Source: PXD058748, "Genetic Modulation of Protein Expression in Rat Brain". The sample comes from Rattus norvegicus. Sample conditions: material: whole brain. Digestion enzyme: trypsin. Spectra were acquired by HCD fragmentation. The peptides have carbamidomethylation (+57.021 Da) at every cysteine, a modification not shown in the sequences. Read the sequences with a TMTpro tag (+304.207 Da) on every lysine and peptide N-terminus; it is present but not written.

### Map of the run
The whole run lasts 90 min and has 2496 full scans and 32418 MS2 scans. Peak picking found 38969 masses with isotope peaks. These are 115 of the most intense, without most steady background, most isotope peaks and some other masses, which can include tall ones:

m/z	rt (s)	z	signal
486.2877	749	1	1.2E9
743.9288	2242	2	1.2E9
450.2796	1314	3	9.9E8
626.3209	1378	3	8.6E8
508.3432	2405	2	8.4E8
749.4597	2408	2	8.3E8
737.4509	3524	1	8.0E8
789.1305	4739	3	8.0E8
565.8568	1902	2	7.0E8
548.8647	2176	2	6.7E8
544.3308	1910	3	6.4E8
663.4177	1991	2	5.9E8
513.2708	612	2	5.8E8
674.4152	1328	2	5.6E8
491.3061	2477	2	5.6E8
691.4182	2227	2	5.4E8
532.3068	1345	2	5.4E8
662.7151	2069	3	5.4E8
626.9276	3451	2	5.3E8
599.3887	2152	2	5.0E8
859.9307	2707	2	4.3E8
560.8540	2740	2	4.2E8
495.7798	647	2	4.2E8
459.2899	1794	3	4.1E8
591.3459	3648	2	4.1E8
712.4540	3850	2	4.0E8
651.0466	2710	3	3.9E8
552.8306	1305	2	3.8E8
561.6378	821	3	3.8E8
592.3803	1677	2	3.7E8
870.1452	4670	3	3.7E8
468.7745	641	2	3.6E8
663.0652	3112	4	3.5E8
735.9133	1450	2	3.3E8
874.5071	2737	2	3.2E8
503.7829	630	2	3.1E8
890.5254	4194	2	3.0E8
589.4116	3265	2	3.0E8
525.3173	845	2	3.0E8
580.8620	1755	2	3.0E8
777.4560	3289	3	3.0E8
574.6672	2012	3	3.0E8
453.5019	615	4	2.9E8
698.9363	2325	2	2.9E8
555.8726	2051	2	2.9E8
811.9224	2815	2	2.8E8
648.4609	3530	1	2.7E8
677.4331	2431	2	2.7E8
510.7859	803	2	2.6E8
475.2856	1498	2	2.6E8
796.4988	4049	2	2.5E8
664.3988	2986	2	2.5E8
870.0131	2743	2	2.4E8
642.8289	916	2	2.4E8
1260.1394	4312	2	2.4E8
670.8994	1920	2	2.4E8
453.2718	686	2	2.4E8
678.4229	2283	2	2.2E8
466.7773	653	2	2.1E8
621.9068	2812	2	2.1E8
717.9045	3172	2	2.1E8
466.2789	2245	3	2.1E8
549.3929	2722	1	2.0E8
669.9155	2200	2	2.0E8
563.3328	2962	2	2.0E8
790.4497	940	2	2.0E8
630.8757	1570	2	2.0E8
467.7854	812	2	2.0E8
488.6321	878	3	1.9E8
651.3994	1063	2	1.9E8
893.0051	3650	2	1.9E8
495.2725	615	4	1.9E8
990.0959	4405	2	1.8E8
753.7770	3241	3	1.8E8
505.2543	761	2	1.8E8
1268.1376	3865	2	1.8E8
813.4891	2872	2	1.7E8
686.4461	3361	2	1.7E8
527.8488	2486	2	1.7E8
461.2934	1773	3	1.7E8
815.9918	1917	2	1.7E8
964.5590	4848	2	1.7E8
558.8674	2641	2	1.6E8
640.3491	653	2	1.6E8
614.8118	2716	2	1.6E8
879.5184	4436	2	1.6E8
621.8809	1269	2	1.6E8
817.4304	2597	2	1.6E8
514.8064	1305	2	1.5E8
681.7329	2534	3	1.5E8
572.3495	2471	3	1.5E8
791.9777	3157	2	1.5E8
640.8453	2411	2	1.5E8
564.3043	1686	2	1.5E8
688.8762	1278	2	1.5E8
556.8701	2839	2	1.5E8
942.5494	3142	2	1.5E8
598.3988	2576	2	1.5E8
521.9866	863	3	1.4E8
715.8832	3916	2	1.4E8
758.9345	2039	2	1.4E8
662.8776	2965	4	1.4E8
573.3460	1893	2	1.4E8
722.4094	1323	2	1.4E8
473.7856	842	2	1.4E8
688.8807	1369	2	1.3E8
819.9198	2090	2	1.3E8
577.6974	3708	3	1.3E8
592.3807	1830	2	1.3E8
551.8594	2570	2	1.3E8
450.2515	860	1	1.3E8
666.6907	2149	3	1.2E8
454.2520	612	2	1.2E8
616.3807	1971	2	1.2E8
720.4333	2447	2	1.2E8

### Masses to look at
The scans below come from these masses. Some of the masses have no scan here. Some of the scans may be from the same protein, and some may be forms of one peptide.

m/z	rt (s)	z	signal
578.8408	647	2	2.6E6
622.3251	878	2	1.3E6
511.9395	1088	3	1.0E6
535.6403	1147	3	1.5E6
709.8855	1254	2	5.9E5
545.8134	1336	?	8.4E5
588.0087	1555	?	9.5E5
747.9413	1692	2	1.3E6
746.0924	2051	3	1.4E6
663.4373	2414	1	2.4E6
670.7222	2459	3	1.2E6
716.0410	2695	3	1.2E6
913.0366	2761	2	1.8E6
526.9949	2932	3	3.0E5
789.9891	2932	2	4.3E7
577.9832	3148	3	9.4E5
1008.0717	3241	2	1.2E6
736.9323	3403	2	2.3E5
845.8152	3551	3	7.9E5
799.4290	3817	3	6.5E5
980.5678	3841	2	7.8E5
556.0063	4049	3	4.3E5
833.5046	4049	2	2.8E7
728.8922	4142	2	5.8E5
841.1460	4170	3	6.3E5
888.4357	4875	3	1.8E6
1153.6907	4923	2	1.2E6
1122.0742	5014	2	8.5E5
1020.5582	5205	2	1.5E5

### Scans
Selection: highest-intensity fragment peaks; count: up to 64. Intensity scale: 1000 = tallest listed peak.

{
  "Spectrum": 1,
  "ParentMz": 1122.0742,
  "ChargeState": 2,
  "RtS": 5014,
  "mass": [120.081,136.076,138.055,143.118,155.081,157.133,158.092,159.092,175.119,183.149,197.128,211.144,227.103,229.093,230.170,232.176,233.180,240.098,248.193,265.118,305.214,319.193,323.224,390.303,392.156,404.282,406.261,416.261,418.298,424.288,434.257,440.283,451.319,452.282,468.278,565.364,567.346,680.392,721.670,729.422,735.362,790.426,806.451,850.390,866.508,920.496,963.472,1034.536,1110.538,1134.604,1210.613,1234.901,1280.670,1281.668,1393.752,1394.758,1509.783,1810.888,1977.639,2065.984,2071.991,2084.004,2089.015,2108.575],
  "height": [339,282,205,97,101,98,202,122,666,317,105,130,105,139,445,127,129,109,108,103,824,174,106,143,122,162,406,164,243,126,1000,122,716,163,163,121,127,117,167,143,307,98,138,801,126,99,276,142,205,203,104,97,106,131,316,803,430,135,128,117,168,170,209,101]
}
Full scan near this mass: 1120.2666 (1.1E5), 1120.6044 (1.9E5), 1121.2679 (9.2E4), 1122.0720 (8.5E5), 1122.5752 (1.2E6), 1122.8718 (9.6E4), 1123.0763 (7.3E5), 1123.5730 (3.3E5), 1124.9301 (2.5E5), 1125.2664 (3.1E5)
Interpretation: EWDDLFVNNNYLAAVR (confidence 0.99)
What each peak is:
434.257,b1
305.214,tag ion
850.390,b4
175.119,y1
406.261,a1
120.081,F immonium
1393.752,y12
735.362,b3
136.076,Y immonium
963.472,b5
1110.538,b6
158.092,y1-NH3
416.261,y4
1034.536,y9
806.451,y7
1281.668,y11+i
392.156,int NNY
159.092,W immonium
1280.670,y11
920.496,y8

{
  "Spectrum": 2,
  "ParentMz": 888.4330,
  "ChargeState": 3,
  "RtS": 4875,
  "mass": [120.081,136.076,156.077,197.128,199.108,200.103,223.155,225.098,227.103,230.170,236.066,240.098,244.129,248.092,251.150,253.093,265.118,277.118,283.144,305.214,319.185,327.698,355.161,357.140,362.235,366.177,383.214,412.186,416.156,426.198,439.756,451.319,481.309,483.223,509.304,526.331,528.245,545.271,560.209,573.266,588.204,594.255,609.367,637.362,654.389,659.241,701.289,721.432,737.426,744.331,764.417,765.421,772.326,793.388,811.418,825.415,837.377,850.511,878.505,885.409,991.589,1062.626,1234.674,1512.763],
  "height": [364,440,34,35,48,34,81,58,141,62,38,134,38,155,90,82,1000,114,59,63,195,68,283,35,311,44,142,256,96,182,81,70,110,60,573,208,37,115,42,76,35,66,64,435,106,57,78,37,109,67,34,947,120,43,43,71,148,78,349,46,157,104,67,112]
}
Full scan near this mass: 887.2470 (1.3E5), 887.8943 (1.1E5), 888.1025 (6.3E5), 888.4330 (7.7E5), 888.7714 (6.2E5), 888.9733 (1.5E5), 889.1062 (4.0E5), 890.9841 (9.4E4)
Interpretation: GFQQILAGDYDHLPEQAFYM[Oxidation] (confidence 0.90)
What each peak is:
265.118,y2-CH4SO
765.421,b4
509.304,b2
136.076,Y immonium
637.362,b3
120.081,F immonium
878.505,b5
362.235,b1
355.161,int PEQ
412.186,y3-CH4SO
426.198,int PEQA
991.589,b6
837.377,y7-CH4SO
227.103,int PE
1512.763,b11
481.309,a2
737.426,a4
1062.626,b7
416.156,int YDH
251.150,int HL
253.093,int DH
223.155,int HL-CO
850.511,a5
573.266,int PEQAF
825.415,b12²⁺
1234.674,b9
609.367,a3
305.214,tag ion
483.223,y4-CH4SO
225.098,int DH-CO
199.108,int PE-CO
366.177,int DHL
200.103,int QA

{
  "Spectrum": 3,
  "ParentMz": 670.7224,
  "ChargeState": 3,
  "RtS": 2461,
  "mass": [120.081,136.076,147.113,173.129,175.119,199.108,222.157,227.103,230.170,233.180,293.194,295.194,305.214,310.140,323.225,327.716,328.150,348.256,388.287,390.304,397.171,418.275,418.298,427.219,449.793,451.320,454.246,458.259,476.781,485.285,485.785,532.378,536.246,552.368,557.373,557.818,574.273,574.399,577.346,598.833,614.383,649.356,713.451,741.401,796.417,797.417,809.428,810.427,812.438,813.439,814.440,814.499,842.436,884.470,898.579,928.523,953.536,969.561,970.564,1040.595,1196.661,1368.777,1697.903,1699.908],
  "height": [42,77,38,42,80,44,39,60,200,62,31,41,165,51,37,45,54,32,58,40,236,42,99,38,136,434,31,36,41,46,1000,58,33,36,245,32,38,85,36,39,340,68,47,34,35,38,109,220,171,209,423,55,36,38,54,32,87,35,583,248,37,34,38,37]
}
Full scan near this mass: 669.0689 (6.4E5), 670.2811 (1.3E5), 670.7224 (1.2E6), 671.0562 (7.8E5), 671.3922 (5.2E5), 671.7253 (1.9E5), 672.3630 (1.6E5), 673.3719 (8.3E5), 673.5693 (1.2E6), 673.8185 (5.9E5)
Interpretation: LRPPSDPETVYK (confidence 0.99)
What each peak is:
485.785,b6²⁺
970.564,b6
451.320,y1
614.383,y2
1040.595,y6
557.373,b2-NH3
397.171,int PPSD
305.214,tag ion
418.298,b1
953.536,b6-NH3
574.399,b2
136.076,Y immonium
649.356,b9²⁺
227.103,int PE
814.499,y4
328.150,int PET
310.140,int PET-H2O
713.451,y3
327.716,b3-NH3²⁺
199.108,int PE-CO
476.781,b6-H2O²⁺
390.304,a1
598.833,b8²⁺
427.219,int PETV
1196.661,b8

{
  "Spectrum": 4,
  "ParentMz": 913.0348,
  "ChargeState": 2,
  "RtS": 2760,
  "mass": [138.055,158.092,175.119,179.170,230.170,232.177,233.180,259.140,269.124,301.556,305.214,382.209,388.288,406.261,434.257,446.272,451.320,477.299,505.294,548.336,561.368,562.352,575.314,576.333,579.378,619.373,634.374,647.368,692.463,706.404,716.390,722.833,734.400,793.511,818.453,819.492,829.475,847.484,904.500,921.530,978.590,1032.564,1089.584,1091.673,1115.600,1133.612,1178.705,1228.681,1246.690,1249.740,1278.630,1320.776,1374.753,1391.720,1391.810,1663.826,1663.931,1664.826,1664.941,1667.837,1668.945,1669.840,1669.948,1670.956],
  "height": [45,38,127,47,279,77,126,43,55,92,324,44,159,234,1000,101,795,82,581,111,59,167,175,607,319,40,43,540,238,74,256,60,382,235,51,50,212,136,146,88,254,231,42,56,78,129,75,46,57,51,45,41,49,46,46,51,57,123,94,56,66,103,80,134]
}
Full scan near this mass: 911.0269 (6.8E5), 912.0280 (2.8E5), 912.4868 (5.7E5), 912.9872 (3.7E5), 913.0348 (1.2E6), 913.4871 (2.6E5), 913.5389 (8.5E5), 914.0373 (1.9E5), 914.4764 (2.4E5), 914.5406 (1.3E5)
Interpretation: EAAASLGQTLQK (confidence 0.99)
What each peak is:
434.257,b1
451.320,y1
576.333,b3
505.294,b2
647.368,b4
734.400,b5
305.214,tag ion
579.378,y2
716.390,b5-H2O
978.590,y6
692.463,y3
793.511,y4
406.261,a1
1032.564,b8
829.475,b6-H2O
562.352,y2-NH3
904.500,b7
847.484,b6
1133.612,b9
548.336,a3
477.299,a2
1115.600,b9-H2O
1178.705,y8
706.404,a5
561.368,y2-H2O
1246.690,b10
1091.673,y7
1249.740,y9
819.492,a6
1374.753,b11
1391.810,y11
1228.681,b10-H2O
1320.776,y10
619.373,a4

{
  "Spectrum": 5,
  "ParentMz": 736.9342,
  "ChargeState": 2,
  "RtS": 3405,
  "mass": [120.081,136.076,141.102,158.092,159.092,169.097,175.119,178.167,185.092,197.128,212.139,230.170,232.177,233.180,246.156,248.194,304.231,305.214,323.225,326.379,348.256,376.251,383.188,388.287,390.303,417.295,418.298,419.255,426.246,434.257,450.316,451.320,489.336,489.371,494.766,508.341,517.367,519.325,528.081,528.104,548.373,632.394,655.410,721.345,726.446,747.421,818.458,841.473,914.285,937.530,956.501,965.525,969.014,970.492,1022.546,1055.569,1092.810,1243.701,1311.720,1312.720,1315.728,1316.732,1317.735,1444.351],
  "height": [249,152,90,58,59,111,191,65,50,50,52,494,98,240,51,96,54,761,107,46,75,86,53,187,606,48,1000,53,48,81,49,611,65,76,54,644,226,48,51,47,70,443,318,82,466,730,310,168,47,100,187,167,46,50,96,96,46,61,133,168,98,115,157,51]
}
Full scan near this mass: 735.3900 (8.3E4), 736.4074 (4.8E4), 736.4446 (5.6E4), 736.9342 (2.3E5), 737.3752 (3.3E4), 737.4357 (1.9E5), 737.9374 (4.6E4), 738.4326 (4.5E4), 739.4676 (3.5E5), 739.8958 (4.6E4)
Interpretation: LVDDAFGK (confidence 0.99)
What each peak is:
418.298,b1
305.214,tag ion
747.421,b4
508.341,y2
451.320,y1
390.303,a1
726.446,y4
632.394,b3
655.410,y3
818.458,b5
120.081,F immonium
517.367,b2
956.501,y6
841.473,y5
965.525,b6
937.530,a6
1055.569,y7
1022.546,b7
489.371,a2

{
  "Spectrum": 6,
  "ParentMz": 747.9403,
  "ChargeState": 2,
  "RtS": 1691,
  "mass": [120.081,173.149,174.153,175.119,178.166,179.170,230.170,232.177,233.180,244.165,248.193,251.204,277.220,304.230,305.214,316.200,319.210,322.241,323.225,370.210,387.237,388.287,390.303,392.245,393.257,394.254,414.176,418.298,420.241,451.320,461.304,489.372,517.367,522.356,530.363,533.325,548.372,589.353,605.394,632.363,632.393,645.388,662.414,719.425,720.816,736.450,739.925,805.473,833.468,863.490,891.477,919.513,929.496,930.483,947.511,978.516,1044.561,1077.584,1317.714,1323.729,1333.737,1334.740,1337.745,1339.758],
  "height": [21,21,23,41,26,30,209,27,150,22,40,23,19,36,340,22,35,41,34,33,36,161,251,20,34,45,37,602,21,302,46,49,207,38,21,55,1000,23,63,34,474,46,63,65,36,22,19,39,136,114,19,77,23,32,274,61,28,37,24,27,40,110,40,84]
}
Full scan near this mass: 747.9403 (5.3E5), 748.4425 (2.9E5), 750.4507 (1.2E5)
Interpretation: LEATNNPK (confidence 0.65)
What each peak is:
548.372,y2
418.298,b1
305.214,tag ion
451.320,y1
947.511,b6
390.303,a1
833.468,b5
919.513,a6
719.425,b4
662.414,y3
645.388,y3-NH3
805.473,a5
1077.584,y7
930.483,b6-NH3
1044.561,b7
929.496,b6-H2O
530.363,y2-H2O

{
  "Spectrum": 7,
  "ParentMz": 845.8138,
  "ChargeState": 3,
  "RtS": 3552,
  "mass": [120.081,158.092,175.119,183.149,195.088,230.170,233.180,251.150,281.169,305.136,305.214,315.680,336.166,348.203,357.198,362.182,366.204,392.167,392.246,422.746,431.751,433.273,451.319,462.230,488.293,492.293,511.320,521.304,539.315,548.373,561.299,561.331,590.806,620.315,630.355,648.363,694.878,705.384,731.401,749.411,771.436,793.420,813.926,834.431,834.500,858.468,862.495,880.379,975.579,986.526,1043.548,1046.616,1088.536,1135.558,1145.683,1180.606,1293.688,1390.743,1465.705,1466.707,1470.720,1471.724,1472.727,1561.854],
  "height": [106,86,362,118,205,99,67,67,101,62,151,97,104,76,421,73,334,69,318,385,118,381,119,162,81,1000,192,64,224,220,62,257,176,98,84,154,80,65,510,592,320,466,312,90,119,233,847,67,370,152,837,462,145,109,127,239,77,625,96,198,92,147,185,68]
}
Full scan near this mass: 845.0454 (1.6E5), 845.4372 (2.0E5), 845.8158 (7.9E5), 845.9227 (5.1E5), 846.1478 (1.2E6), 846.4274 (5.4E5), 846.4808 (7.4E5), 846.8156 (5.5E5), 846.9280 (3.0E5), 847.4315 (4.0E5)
Interpretation: QQSTLIAVPLHGQSPLVTGER (confidence 0.99)
What each peak is:
862.495,b5
1043.548,y10
1390.743,y13
749.411,b4
731.401,b4-H2O
1046.616,b7
433.273,b1
975.579,b6
175.119,y1
771.436,y7
561.331,b2
1180.606,y11
858.468,y8
195.088,int HG
590.806,y11²⁺
462.230,y4
648.363,b3
986.526,y9
305.214,tag ion
1145.683,b8
834.500,a5
620.315,int PLHGQS
158.092,y1-NH3
630.355,b3-H2O
1293.688,y12
348.203,int PLH
251.150,int LH
561.299,y5

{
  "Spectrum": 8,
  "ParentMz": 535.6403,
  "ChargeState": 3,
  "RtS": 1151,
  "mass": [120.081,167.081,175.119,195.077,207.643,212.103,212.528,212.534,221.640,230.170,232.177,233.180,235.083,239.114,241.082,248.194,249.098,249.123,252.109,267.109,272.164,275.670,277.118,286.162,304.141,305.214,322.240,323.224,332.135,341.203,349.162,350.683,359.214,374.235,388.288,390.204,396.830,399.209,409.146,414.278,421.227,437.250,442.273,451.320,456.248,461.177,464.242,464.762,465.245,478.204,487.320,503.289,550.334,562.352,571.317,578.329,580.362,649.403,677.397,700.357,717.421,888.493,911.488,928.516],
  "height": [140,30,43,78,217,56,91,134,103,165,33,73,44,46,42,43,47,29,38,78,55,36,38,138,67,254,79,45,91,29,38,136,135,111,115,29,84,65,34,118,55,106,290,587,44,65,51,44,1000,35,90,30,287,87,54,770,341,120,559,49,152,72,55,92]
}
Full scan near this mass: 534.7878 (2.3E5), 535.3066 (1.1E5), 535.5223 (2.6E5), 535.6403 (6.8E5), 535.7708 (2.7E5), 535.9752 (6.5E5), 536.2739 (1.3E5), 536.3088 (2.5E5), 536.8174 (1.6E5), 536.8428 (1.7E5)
Interpretation: CIVPNHEK (confidence 0.99)
What each peak is:
465.245,b1
578.329,b2
451.320,y1
677.397,b3
580.362,y2
550.334,a2
305.214,tag ion
717.421,y3
359.214,y3²⁺
649.403,a3
437.250,a1
928.516,y5
562.352,y2-H2O
267.109,int HE
888.493,b5
212.103,int PN
911.488,y5-NH3
249.098,int HE-H2O
239.114,int HE-CO
456.248,y5-NH3²⁺
464.762,y5²⁺
349.162,int PNH
252.109,int NH
478.204,int PNHE

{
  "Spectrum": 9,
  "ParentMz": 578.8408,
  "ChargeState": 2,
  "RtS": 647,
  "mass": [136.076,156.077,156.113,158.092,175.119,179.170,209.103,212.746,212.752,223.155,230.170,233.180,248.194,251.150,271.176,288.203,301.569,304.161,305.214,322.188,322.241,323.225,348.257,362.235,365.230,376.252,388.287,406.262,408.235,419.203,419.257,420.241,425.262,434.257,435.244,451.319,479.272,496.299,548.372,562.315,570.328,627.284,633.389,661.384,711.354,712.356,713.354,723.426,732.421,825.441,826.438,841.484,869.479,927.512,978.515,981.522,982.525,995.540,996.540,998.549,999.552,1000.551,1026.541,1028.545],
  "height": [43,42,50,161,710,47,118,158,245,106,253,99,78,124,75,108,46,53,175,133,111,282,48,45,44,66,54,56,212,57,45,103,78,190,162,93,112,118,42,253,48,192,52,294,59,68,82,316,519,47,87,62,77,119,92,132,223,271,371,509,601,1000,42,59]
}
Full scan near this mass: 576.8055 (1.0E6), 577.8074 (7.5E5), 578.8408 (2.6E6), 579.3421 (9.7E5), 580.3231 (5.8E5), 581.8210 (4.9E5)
Interpretation: EQVAHIR (confidence 0.99)
What each peak is:
175.119,y1
732.421,b4
723.426,y6
661.384,b3
562.315,b2
408.235,y3-NH3
434.257,b1
305.214,tag ion
435.244,b5²⁺
158.092,y1-NH3
322.188,int AHI
496.299,y4
479.272,y4-NH3
288.203,y2
425.262,y3
869.479,b5
271.176,y2-NH3
841.484,a5
406.262,a1
633.389,a3
570.328,precursor-NH3²⁺

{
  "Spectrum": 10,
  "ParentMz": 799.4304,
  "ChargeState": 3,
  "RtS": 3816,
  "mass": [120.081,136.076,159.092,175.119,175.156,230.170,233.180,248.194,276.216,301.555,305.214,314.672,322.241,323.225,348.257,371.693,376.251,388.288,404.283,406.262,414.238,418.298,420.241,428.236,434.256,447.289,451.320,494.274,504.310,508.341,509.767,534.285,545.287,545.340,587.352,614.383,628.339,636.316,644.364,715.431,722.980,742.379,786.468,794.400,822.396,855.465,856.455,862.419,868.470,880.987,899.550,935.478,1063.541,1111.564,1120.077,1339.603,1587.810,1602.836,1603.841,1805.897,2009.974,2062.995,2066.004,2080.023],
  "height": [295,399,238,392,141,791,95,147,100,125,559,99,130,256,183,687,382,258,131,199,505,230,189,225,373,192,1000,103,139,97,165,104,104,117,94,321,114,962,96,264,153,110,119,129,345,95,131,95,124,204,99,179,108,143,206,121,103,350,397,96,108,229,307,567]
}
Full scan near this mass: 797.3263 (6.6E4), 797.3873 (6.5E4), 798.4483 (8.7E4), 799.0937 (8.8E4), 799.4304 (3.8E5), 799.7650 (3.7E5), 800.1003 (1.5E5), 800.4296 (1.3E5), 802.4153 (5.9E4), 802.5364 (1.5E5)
Interpretation: ESDWLQYRDLATYK (confidence 0.99)
What each peak is:
451.320,y1
636.316,b3
305.214,tag ion
136.076,Y immonium
434.256,b1
822.396,b4
614.383,y2
715.431,y3
159.092,W immonium
880.987,y11²⁺
406.262,a1
935.478,b5
794.400,a4
786.468,y4
1063.541,b6
899.550,y5

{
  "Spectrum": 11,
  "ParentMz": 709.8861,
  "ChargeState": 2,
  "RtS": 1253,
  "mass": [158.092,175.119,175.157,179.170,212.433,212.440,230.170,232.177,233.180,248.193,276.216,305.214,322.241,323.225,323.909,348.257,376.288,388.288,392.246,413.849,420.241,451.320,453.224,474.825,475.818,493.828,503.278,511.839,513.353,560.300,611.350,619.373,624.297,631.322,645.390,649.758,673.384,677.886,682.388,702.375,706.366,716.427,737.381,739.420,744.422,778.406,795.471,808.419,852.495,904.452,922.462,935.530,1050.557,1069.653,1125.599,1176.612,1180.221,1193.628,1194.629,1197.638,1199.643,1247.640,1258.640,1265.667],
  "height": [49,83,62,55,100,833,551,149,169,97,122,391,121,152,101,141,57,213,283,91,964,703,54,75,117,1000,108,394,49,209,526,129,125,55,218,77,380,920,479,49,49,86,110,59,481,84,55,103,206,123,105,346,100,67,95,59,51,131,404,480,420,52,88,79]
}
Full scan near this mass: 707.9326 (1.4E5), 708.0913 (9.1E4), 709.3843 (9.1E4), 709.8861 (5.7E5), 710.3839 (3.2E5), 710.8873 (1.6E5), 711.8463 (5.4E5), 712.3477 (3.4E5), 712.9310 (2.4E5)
Interpretation: DM[Oxidation]GLACK (confidence 0.99)
What each peak is:
420.241,b1
677.886,precursor-CH4SO²⁺
451.320,y1
611.350,y2
744.422,b5-CH4SO
682.388,y3
305.214,tag ion
673.384,b4-CH4SO
935.530,y6-CH4SO
392.246,a1
560.300,b3-CH4SO
852.495,y5
624.297,b3
904.452,b6-CH4SO
737.381,b4
503.278,b2-CH4SO
808.419,b5
795.471,y4

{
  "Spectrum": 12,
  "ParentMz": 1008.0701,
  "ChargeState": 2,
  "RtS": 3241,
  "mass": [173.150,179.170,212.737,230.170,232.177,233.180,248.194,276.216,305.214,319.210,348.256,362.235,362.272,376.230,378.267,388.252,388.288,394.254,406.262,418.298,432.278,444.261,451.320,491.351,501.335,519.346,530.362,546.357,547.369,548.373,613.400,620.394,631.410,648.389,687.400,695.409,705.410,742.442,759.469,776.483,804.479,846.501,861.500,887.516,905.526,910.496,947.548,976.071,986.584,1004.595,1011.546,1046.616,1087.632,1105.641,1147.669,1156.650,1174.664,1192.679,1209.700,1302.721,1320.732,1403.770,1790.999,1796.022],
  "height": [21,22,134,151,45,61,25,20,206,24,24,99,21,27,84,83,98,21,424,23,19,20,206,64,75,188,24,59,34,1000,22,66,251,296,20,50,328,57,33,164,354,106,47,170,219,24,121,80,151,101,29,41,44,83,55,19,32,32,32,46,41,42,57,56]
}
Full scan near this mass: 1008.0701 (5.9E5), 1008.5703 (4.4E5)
Interpretation: TIEGVTVTSQM[Oxidation]PK (confidence 0.99)
What each peak is:
548.373,y2
406.262,b1
804.479,b5
705.410,b4
648.389,b3
631.410,y3-CH4SO
905.526,b6
451.320,y1
305.214,tag ion
519.346,b2
887.516,b6-H2O
776.483,a5
986.584,b7-H2O
947.548,y6-CH4SO
846.501,y5-CH4SO
1004.595,b7
378.267,a1
1105.641,b8
976.071,precursor-CH4SO²⁺
501.335,b2-H2O
620.394,a3
491.351,a2
1147.669,y8-CH4SO
695.409,y3
1302.721,b10-H2O
1087.632,b8-H2O
1403.770,b11-CH4SO
1046.616,y7-CH4SO
1320.732,b10
759.469,y4-CH4SO
1174.664,b9-H2O
1192.679,b9
1011.546,y6
530.362,y2-H2O
910.496,y5
687.400,b4-H2O

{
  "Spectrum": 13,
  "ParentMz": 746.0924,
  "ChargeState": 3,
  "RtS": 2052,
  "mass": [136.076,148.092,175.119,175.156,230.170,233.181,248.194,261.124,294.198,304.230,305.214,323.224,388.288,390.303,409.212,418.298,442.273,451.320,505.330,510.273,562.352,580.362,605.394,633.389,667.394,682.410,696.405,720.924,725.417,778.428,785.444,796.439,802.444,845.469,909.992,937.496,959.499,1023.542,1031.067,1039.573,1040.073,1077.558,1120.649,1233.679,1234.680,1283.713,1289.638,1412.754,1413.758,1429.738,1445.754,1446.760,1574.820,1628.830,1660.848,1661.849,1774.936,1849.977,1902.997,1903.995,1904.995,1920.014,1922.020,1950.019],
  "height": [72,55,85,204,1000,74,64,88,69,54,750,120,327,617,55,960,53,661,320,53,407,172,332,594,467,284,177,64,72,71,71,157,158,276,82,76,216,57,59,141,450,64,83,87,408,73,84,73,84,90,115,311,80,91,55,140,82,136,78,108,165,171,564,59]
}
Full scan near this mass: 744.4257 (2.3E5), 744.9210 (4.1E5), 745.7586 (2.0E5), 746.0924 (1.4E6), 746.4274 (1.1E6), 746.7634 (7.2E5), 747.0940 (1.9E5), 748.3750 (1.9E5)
Interpretation: ISGAPDKYESEK (confidence 0.99)
What each peak is:
418.298,b1
305.214,tag ion
451.320,y1
390.303,a1
633.389,b4
667.394,y3
562.352,b3
605.394,a4
505.330,b2
845.469,b6
959.499,y5
696.405,y6²⁺
580.362,y2
802.444,y8²⁺
796.439,y4
909.992,y11²⁺
937.496,int PDKYE
136.076,Y immonium
725.417,int KYE
785.444,b9²⁺
778.428,y4-H2O
720.924,b8²⁺

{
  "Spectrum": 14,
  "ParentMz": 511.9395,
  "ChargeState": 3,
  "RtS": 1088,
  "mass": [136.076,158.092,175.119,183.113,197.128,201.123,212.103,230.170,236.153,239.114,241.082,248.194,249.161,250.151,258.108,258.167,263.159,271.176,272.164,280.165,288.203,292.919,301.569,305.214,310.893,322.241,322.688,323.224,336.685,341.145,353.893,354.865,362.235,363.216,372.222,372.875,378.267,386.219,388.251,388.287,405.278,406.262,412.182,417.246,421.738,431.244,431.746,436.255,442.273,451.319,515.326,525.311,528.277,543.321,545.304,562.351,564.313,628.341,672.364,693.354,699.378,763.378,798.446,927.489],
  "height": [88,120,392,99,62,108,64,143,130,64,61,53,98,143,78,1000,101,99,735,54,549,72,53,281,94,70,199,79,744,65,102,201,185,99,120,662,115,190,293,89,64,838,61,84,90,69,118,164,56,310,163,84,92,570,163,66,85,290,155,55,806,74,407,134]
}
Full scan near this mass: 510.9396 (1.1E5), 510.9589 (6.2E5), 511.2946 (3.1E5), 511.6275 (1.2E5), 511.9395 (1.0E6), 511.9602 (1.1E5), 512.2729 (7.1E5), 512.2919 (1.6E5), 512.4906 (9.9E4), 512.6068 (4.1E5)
Interpretation: THEVAM[Oxidation]QELR (confidence 0.99)
What each peak is:
406.262,b1
699.378,y6-CH4SO
336.685,b3²⁺
272.164,b2²⁺
543.321,b2
288.203,y2
798.446,y7-CH4SO
175.119,y1
628.341,y5-CH4SO
305.214,tag ion
386.219,b4²⁺
545.304,y4
515.326,a2
672.364,b3
927.489,y8-CH4SO
158.092,y1-NH3
378.267,a1
263.159,b2-H2O²⁺
271.176,y2-NH3
528.277,y4-NH3
421.738,b5²⁺
525.311,b2-H2O
417.246,y3
258.108,int QE
763.378,y6

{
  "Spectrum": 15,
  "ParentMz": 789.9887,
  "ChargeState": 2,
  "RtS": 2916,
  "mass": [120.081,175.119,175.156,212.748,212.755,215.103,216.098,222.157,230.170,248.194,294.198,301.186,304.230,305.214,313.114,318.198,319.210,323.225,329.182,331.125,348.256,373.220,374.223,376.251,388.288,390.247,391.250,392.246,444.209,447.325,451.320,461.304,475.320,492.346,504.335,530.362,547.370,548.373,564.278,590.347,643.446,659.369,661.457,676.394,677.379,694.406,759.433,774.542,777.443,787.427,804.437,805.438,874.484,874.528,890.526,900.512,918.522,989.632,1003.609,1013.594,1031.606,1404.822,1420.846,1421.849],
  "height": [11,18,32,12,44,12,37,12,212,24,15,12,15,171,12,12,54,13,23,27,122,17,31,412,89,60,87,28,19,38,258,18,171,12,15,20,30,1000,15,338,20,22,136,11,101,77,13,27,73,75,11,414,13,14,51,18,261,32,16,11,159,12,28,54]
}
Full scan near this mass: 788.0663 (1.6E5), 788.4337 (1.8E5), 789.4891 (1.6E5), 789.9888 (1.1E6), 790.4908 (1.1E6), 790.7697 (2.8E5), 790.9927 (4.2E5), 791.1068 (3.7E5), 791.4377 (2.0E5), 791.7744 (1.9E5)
Interpretation: AVDSQILPK (confidence 0.99)
What each peak is:
548.373,y2
805.438,b5
376.251,b1
590.347,b3
918.522,b6
451.320,y1
305.214,tag ion
475.320,b2
1031.606,b7
661.457,y3
348.256,a1
677.379,b4
787.427,b5-H2O
777.443,a5
890.526,a6
447.325,a2
216.098,int SQ
989.632,y6
331.125,int DSQ
774.542,y4
329.182,int SQI
659.369,b4-H2O
643.446,y3-H2O
530.362,y2-H2O
444.209,int DSQI
900.512,b6-H2O
1003.609,a7
313.114,int DSQ-H2O
215.103,int VD
1013.594,b7-H2O

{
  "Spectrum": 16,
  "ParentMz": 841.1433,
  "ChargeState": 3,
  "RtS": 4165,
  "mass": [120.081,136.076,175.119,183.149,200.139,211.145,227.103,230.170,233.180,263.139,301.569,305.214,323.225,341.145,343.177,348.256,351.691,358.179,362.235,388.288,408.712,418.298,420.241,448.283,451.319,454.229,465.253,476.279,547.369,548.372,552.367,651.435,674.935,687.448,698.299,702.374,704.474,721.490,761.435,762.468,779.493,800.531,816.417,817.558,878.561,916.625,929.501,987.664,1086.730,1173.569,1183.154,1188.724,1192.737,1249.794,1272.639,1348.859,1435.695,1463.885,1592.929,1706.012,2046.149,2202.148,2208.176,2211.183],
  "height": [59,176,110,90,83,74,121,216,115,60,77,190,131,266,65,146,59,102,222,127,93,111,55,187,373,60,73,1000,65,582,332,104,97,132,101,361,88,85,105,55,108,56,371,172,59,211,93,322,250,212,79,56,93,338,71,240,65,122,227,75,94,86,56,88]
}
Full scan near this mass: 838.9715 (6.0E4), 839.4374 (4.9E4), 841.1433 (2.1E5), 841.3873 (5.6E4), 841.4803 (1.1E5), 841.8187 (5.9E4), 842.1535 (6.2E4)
Interpretation: GNPENIEDVYVAVIRPK (confidence 0.99)
What each peak is:
476.279,b2
548.372,y2
451.319,y1
816.417,b5
702.374,b4
1249.794,y8
987.664,y6
341.145,int NPE
1086.730,y7
1348.859,y9
1592.929,y11
362.235,b1
1173.569,b8
916.625,y5
305.214,tag ion
448.283,a2
136.076,Y immonium
817.558,y4
687.448,y3-NH3
1463.885,y10
227.103,int PE
698.299,int PENIED
674.935,y9²⁺
2046.149,y15
929.501,b6
704.474,y3
1706.012,y12
1272.639,b9
1435.695,b10
454.229,int PENI
263.139,int VY
800.531,y4-NH3

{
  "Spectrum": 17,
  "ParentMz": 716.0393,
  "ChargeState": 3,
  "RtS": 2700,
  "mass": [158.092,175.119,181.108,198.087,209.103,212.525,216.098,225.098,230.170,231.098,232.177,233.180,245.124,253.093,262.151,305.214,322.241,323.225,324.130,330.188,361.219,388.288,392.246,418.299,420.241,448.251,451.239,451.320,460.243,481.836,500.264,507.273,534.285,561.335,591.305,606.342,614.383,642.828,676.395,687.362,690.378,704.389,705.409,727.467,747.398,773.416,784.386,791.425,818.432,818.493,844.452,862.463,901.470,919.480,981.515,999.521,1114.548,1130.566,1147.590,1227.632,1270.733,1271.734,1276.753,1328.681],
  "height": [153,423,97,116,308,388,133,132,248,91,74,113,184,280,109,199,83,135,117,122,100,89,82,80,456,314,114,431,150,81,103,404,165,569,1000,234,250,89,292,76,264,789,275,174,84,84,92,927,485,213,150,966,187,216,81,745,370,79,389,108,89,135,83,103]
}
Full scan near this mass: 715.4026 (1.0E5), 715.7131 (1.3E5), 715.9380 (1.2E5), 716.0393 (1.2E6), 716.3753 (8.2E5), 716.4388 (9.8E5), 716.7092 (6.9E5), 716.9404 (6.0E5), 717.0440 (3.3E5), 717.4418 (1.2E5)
Interpretation: DNGLNTLDHATEISVSR (confidence 0.99)
What each peak is:
591.305,b3
862.463,y8
791.425,y7
704.389,b4
999.521,y9
561.335,y5
818.432,b5
420.241,b1
175.119,y1
1147.590,b8
1114.548,y10
448.251,y4
209.103,int HA
676.395,a4
253.093,int DH
690.378,y6
919.480,b6
305.214,tag ion
901.470,b6-H2O
245.124,y2-NH3
534.285,b2
158.092,y1-NH3
844.452,y8-H2O
216.098,int NT
225.098,int DH-CO
324.130,int DHA
198.087,int NT-H2O
262.151,y2
1227.632,y11
1328.681,y12
500.264,y9²⁺
361.219,y3
181.108,int HA-CO
784.386,b12-H2O²⁺
231.098,int TE
642.828,b9²⁺
773.416,y7-H2O
392.246,a1
981.515,y9-H2O
1130.566,b8-NH3
687.362,b4-NH3

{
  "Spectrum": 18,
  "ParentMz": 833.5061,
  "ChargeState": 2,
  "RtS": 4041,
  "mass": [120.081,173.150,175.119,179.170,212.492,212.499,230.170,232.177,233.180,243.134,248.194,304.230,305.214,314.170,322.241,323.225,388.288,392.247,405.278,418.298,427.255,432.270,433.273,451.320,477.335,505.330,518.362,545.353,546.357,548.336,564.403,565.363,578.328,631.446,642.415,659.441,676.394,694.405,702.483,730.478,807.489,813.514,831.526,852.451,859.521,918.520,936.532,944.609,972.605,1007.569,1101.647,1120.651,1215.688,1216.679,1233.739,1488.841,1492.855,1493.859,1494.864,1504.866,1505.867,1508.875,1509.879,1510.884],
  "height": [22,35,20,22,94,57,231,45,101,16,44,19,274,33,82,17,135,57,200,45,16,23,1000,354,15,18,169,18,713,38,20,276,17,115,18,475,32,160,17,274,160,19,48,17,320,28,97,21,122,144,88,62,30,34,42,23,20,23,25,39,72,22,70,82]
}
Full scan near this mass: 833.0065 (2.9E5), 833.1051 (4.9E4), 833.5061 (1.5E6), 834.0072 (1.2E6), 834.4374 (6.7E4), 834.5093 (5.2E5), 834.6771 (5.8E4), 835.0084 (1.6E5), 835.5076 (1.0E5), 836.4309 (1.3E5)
Interpretation: QLIAELENK (confidence 0.99)
What each peak is:
433.273,b1
546.357,b2
659.441,b3
451.320,y1
859.521,b5
565.363,y2
730.478,b4
305.214,tag ion
405.278,a1
518.362,a2
694.405,y3
807.489,y4
1007.569,y6
972.605,b6
631.446,a3
936.532,y5
1101.647,b7
1120.651,y7
831.526,a5
1233.739,y8
548.336,y2-NH3
314.170,int IAE
676.394,y3-H2O
1215.688,b8
918.520,y5-H2O
944.609,a6
642.415,b3-NH3
702.483,a4
243.134,int EL
427.255,int LIAE

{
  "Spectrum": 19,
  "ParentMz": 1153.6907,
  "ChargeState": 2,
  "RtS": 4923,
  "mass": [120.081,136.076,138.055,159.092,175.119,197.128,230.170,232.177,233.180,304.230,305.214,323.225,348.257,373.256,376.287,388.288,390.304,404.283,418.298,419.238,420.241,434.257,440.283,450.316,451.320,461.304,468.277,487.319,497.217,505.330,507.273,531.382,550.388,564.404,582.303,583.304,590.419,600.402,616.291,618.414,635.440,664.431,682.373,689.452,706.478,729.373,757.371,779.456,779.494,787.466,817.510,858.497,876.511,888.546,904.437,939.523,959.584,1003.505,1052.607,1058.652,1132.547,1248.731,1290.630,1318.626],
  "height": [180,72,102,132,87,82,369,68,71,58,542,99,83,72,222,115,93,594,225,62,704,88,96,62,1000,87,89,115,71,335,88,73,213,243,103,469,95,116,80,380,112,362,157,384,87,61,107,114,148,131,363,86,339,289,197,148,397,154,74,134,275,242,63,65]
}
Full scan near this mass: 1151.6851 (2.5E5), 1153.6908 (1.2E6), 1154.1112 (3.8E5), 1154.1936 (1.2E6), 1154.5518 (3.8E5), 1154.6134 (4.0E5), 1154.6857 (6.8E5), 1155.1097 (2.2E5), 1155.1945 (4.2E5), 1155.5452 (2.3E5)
Interpretation: VTLAQAAVPVLCGSALK (confidence 0.99)
What each peak is:
451.320,y1
404.283,b1
305.214,tag ion
959.584,b7
689.452,b4
618.414,b3
817.510,b5
505.330,b2
888.546,b6
564.404,y2
1248.731,y9
376.287,a1
939.523,y6
779.494,y5
1058.652,b8
600.402,b3-H2O
487.319,b2-H2O
635.440,y3
590.419,a3
197.128,int VP
1052.607,y7

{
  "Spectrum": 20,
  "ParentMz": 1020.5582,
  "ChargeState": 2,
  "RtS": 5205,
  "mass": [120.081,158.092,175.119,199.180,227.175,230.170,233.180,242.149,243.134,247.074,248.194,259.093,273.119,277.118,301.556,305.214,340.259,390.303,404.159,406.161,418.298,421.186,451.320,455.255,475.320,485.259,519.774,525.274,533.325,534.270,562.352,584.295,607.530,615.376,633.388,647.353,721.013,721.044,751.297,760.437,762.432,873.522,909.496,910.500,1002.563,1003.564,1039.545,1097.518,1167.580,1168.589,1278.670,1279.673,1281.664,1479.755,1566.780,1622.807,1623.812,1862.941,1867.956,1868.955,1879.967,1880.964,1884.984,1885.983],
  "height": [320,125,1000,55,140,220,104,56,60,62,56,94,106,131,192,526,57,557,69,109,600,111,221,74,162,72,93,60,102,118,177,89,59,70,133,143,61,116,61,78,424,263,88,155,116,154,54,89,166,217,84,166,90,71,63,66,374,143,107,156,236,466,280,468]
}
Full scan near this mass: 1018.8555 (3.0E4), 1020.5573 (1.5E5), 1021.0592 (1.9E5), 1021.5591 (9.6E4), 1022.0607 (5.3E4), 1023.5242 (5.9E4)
Interpretation: IGSAEFEELLLLMDR (confidence 0.99)
What each peak is:
175.119,y1
418.298,b1
390.303,a1
305.214,tag ion
762.432,b5
120.081,F immonium
873.522,y7
1168.589,b8+i
562.352,b3
1167.580,b8
475.320,b2
647.353,y5
227.175,int LL
633.388,b4
277.118,int EF
158.092,y1-NH3
534.270,y4
1002.563,y8
421.186,y3
406.161,int EFE
273.119,y2-NH3
259.093,int EE
909.496,b6
1278.670,y10
760.437,y6
485.259,int EELL
615.376,b4-H2O
404.159,y3-NH3
1622.807,y14
247.074,int MD
243.134,int EL
340.259,int LLL
199.180,int LL-CO

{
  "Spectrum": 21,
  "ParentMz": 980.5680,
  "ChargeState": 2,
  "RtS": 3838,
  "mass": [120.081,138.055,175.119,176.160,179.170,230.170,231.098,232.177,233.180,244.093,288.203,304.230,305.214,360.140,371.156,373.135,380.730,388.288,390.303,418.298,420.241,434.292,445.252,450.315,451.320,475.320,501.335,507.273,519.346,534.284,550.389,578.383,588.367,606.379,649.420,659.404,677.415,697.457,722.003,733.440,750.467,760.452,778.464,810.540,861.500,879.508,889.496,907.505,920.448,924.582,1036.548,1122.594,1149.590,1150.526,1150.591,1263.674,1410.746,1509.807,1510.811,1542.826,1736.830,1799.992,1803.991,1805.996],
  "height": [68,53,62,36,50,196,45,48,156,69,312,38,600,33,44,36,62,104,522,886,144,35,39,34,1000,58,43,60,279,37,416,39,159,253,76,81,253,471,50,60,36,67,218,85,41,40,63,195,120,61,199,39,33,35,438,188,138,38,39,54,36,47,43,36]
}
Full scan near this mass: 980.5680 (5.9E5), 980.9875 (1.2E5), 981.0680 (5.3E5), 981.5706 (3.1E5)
Interpretation: ITSATEENIFVK (confidence 0.99)
What each peak is:
451.320,y1
418.298,b1
305.214,tag ion
390.303,a1
697.457,y3
1150.591,b8
550.389,y2
519.346,b2
606.379,b3
677.415,b4
778.464,b5
1036.548,b7
907.505,b6
1263.674,b9
588.367,b3-H2O
1410.746,b10
810.540,y4
659.404,b4-H2O
649.420,a4
244.093,int EN
120.081,F immonium
760.452,b5-H2O
889.496,b6-H2O
924.582,y5
1542.826,y11
231.098,int TE
501.335,b2-H2O
879.508,a6
1122.594,a8
578.383,a3
1510.811,b11+i
1509.807,b11
750.467,a5
373.135,int EEN
434.292,y1-NH3
360.140,int TEE

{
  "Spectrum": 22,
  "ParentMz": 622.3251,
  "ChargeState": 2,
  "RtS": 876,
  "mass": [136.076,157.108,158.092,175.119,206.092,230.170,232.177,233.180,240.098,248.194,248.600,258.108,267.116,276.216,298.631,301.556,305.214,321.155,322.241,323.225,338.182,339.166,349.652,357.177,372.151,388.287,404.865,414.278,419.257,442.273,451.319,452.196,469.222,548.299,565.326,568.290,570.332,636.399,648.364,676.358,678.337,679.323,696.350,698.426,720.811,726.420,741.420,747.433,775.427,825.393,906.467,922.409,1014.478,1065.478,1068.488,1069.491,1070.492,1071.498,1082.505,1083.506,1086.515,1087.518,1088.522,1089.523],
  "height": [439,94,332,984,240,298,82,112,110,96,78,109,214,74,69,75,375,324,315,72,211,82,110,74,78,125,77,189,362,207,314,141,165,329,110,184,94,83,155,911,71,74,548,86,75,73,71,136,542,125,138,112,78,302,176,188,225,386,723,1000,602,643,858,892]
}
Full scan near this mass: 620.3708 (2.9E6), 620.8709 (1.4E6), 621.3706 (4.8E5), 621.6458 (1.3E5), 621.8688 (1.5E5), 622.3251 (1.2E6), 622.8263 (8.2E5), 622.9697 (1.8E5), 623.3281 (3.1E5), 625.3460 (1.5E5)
Interpretation: NEQVMYR (confidence 0.99)
What each peak is:
175.119,y1
676.358,b3
696.350,y5
775.427,b4
136.076,Y immonium
305.214,tag ion
419.257,b1
158.092,y1-NH3
548.299,b2
321.155,y2-NH3
338.182,y2
568.290,y4
469.222,y3
648.364,a3
452.196,y3-NH3
906.467,b5
747.433,a4
825.393,y6
157.108,y1-H2O
339.166,int EQV-H2O
679.323,y5-NH3
357.177,int EQV

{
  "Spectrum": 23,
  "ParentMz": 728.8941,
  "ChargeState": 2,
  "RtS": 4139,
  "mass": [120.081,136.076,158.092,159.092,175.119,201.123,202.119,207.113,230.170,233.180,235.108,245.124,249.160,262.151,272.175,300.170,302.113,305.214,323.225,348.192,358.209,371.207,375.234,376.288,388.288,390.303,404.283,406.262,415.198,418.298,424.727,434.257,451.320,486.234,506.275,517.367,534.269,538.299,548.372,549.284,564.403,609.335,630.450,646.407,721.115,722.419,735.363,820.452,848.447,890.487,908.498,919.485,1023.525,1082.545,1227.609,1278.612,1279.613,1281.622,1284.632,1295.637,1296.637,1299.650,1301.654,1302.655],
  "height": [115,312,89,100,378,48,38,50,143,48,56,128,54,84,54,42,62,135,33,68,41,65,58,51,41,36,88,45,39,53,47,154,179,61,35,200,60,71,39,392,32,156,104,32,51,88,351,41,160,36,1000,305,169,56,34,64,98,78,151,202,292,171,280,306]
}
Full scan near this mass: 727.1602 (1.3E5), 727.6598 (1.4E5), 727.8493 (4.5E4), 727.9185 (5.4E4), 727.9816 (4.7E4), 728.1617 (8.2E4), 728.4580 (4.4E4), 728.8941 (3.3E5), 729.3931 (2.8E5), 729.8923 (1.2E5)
Interpretation: EDWIAYISR (confidence 0.99)
What each peak is:
908.498,y7
549.284,b2
175.119,y1
735.363,b3
136.076,Y immonium
919.485,b5
1023.525,y8
848.447,b4
609.335,y5
434.257,b1
305.214,tag ion
245.124,y2-NH3
159.092,W immonium
158.092,y1-NH3
722.419,y6
262.151,y2
538.299,y4
348.192,int IAY
371.207,int WIA
302.113,int DW
486.234,int DWIA
534.269,int WIAY
375.234,y3
1082.545,b6
235.108,int AY
272.175,int WI-CO
207.113,int AY-CO
201.123,int IS
406.262,a1
300.170,int WI
358.209,y3-NH3
820.452,a4
415.198,int DWI
890.487,y7-H2O

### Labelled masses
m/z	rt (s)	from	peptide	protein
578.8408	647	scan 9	EQVAHIR	Stk38l
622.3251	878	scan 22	NEQVMYR	Prex1
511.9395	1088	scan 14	THEVAM[Oxidation]QELR	Myh14
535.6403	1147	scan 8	CIVPNHEK	Myh14
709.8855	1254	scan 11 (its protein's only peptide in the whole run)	DM[Oxidation]GLACK	Coa7 (rests on one peptide)
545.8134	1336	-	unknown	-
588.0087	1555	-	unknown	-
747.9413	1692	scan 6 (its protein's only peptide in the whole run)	LEATNNPK (uncertain)	Lrrn1, if the peptide is right (rests on one peptide)
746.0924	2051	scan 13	ISGAPDKYESEK	Mag
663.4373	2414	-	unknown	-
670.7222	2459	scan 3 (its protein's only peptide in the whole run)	LRPPSDPETVYK	Mindy2 (rests on one peptide)
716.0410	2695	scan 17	DNGLNTLDHATEISVSR	Dtnb
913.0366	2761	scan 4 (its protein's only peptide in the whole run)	EAAASLGQTLQK	Sun2 (rests on one peptide)
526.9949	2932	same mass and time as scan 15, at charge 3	AVDSQILPK	Rpl6
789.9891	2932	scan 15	AVDSQILPK	Rpl6
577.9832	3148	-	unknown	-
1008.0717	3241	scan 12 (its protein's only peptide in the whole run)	TIEGVTVTSQM[Oxidation]PK	Ap3m2 (rests on one peptide)
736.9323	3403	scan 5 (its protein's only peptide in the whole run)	LVDDAFGK	Ints4 (rests on one peptide)
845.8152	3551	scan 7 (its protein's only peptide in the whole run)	QQSTLIAVPLHGQSPLVTGER	Hdac5 (rests on one peptide)
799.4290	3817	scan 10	ESDWLQYRDLATYK	Amph
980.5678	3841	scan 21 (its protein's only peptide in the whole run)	ITSATEENIFVK	C5 (rests on one peptide)
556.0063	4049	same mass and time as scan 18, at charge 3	QLIAELENK	Dtnb
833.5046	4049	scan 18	QLIAELENK	Dtnb
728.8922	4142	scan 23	EDWIAYISR	a variant or close relative of Mink1
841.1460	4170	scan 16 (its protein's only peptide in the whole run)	GNPENIEDVYVAVIRPK	Krit1 (rests on one peptide)
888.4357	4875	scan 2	GFQQILAGDYDHLPEQAFYM[Oxidation]	Atp5f1b
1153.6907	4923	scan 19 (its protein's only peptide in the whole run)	VTLAQAAVPVLCGSALK	Gfm2 (rests on one peptide)
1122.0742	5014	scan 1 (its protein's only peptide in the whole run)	EWDDLFVNNNYLAAVR	Tbc1d5 (rests on one peptide)
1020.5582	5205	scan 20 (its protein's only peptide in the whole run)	IGSAEFEELLLLMDR	Gprasp2 (rests on one peptide)

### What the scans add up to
- Scans 8 and 14: 2 peptides of Myosin heavy chain 14 (Myh14, A0A8I6A9A3). These scans cover residues 740-747 and 1251-1260 of its 2041 residues.
- Scans 17 and 18: 2 peptides of Dystrobrevin beta (Dtnb, P84060). These scans cover residues 64-80 and 438-446 of its 654 residues.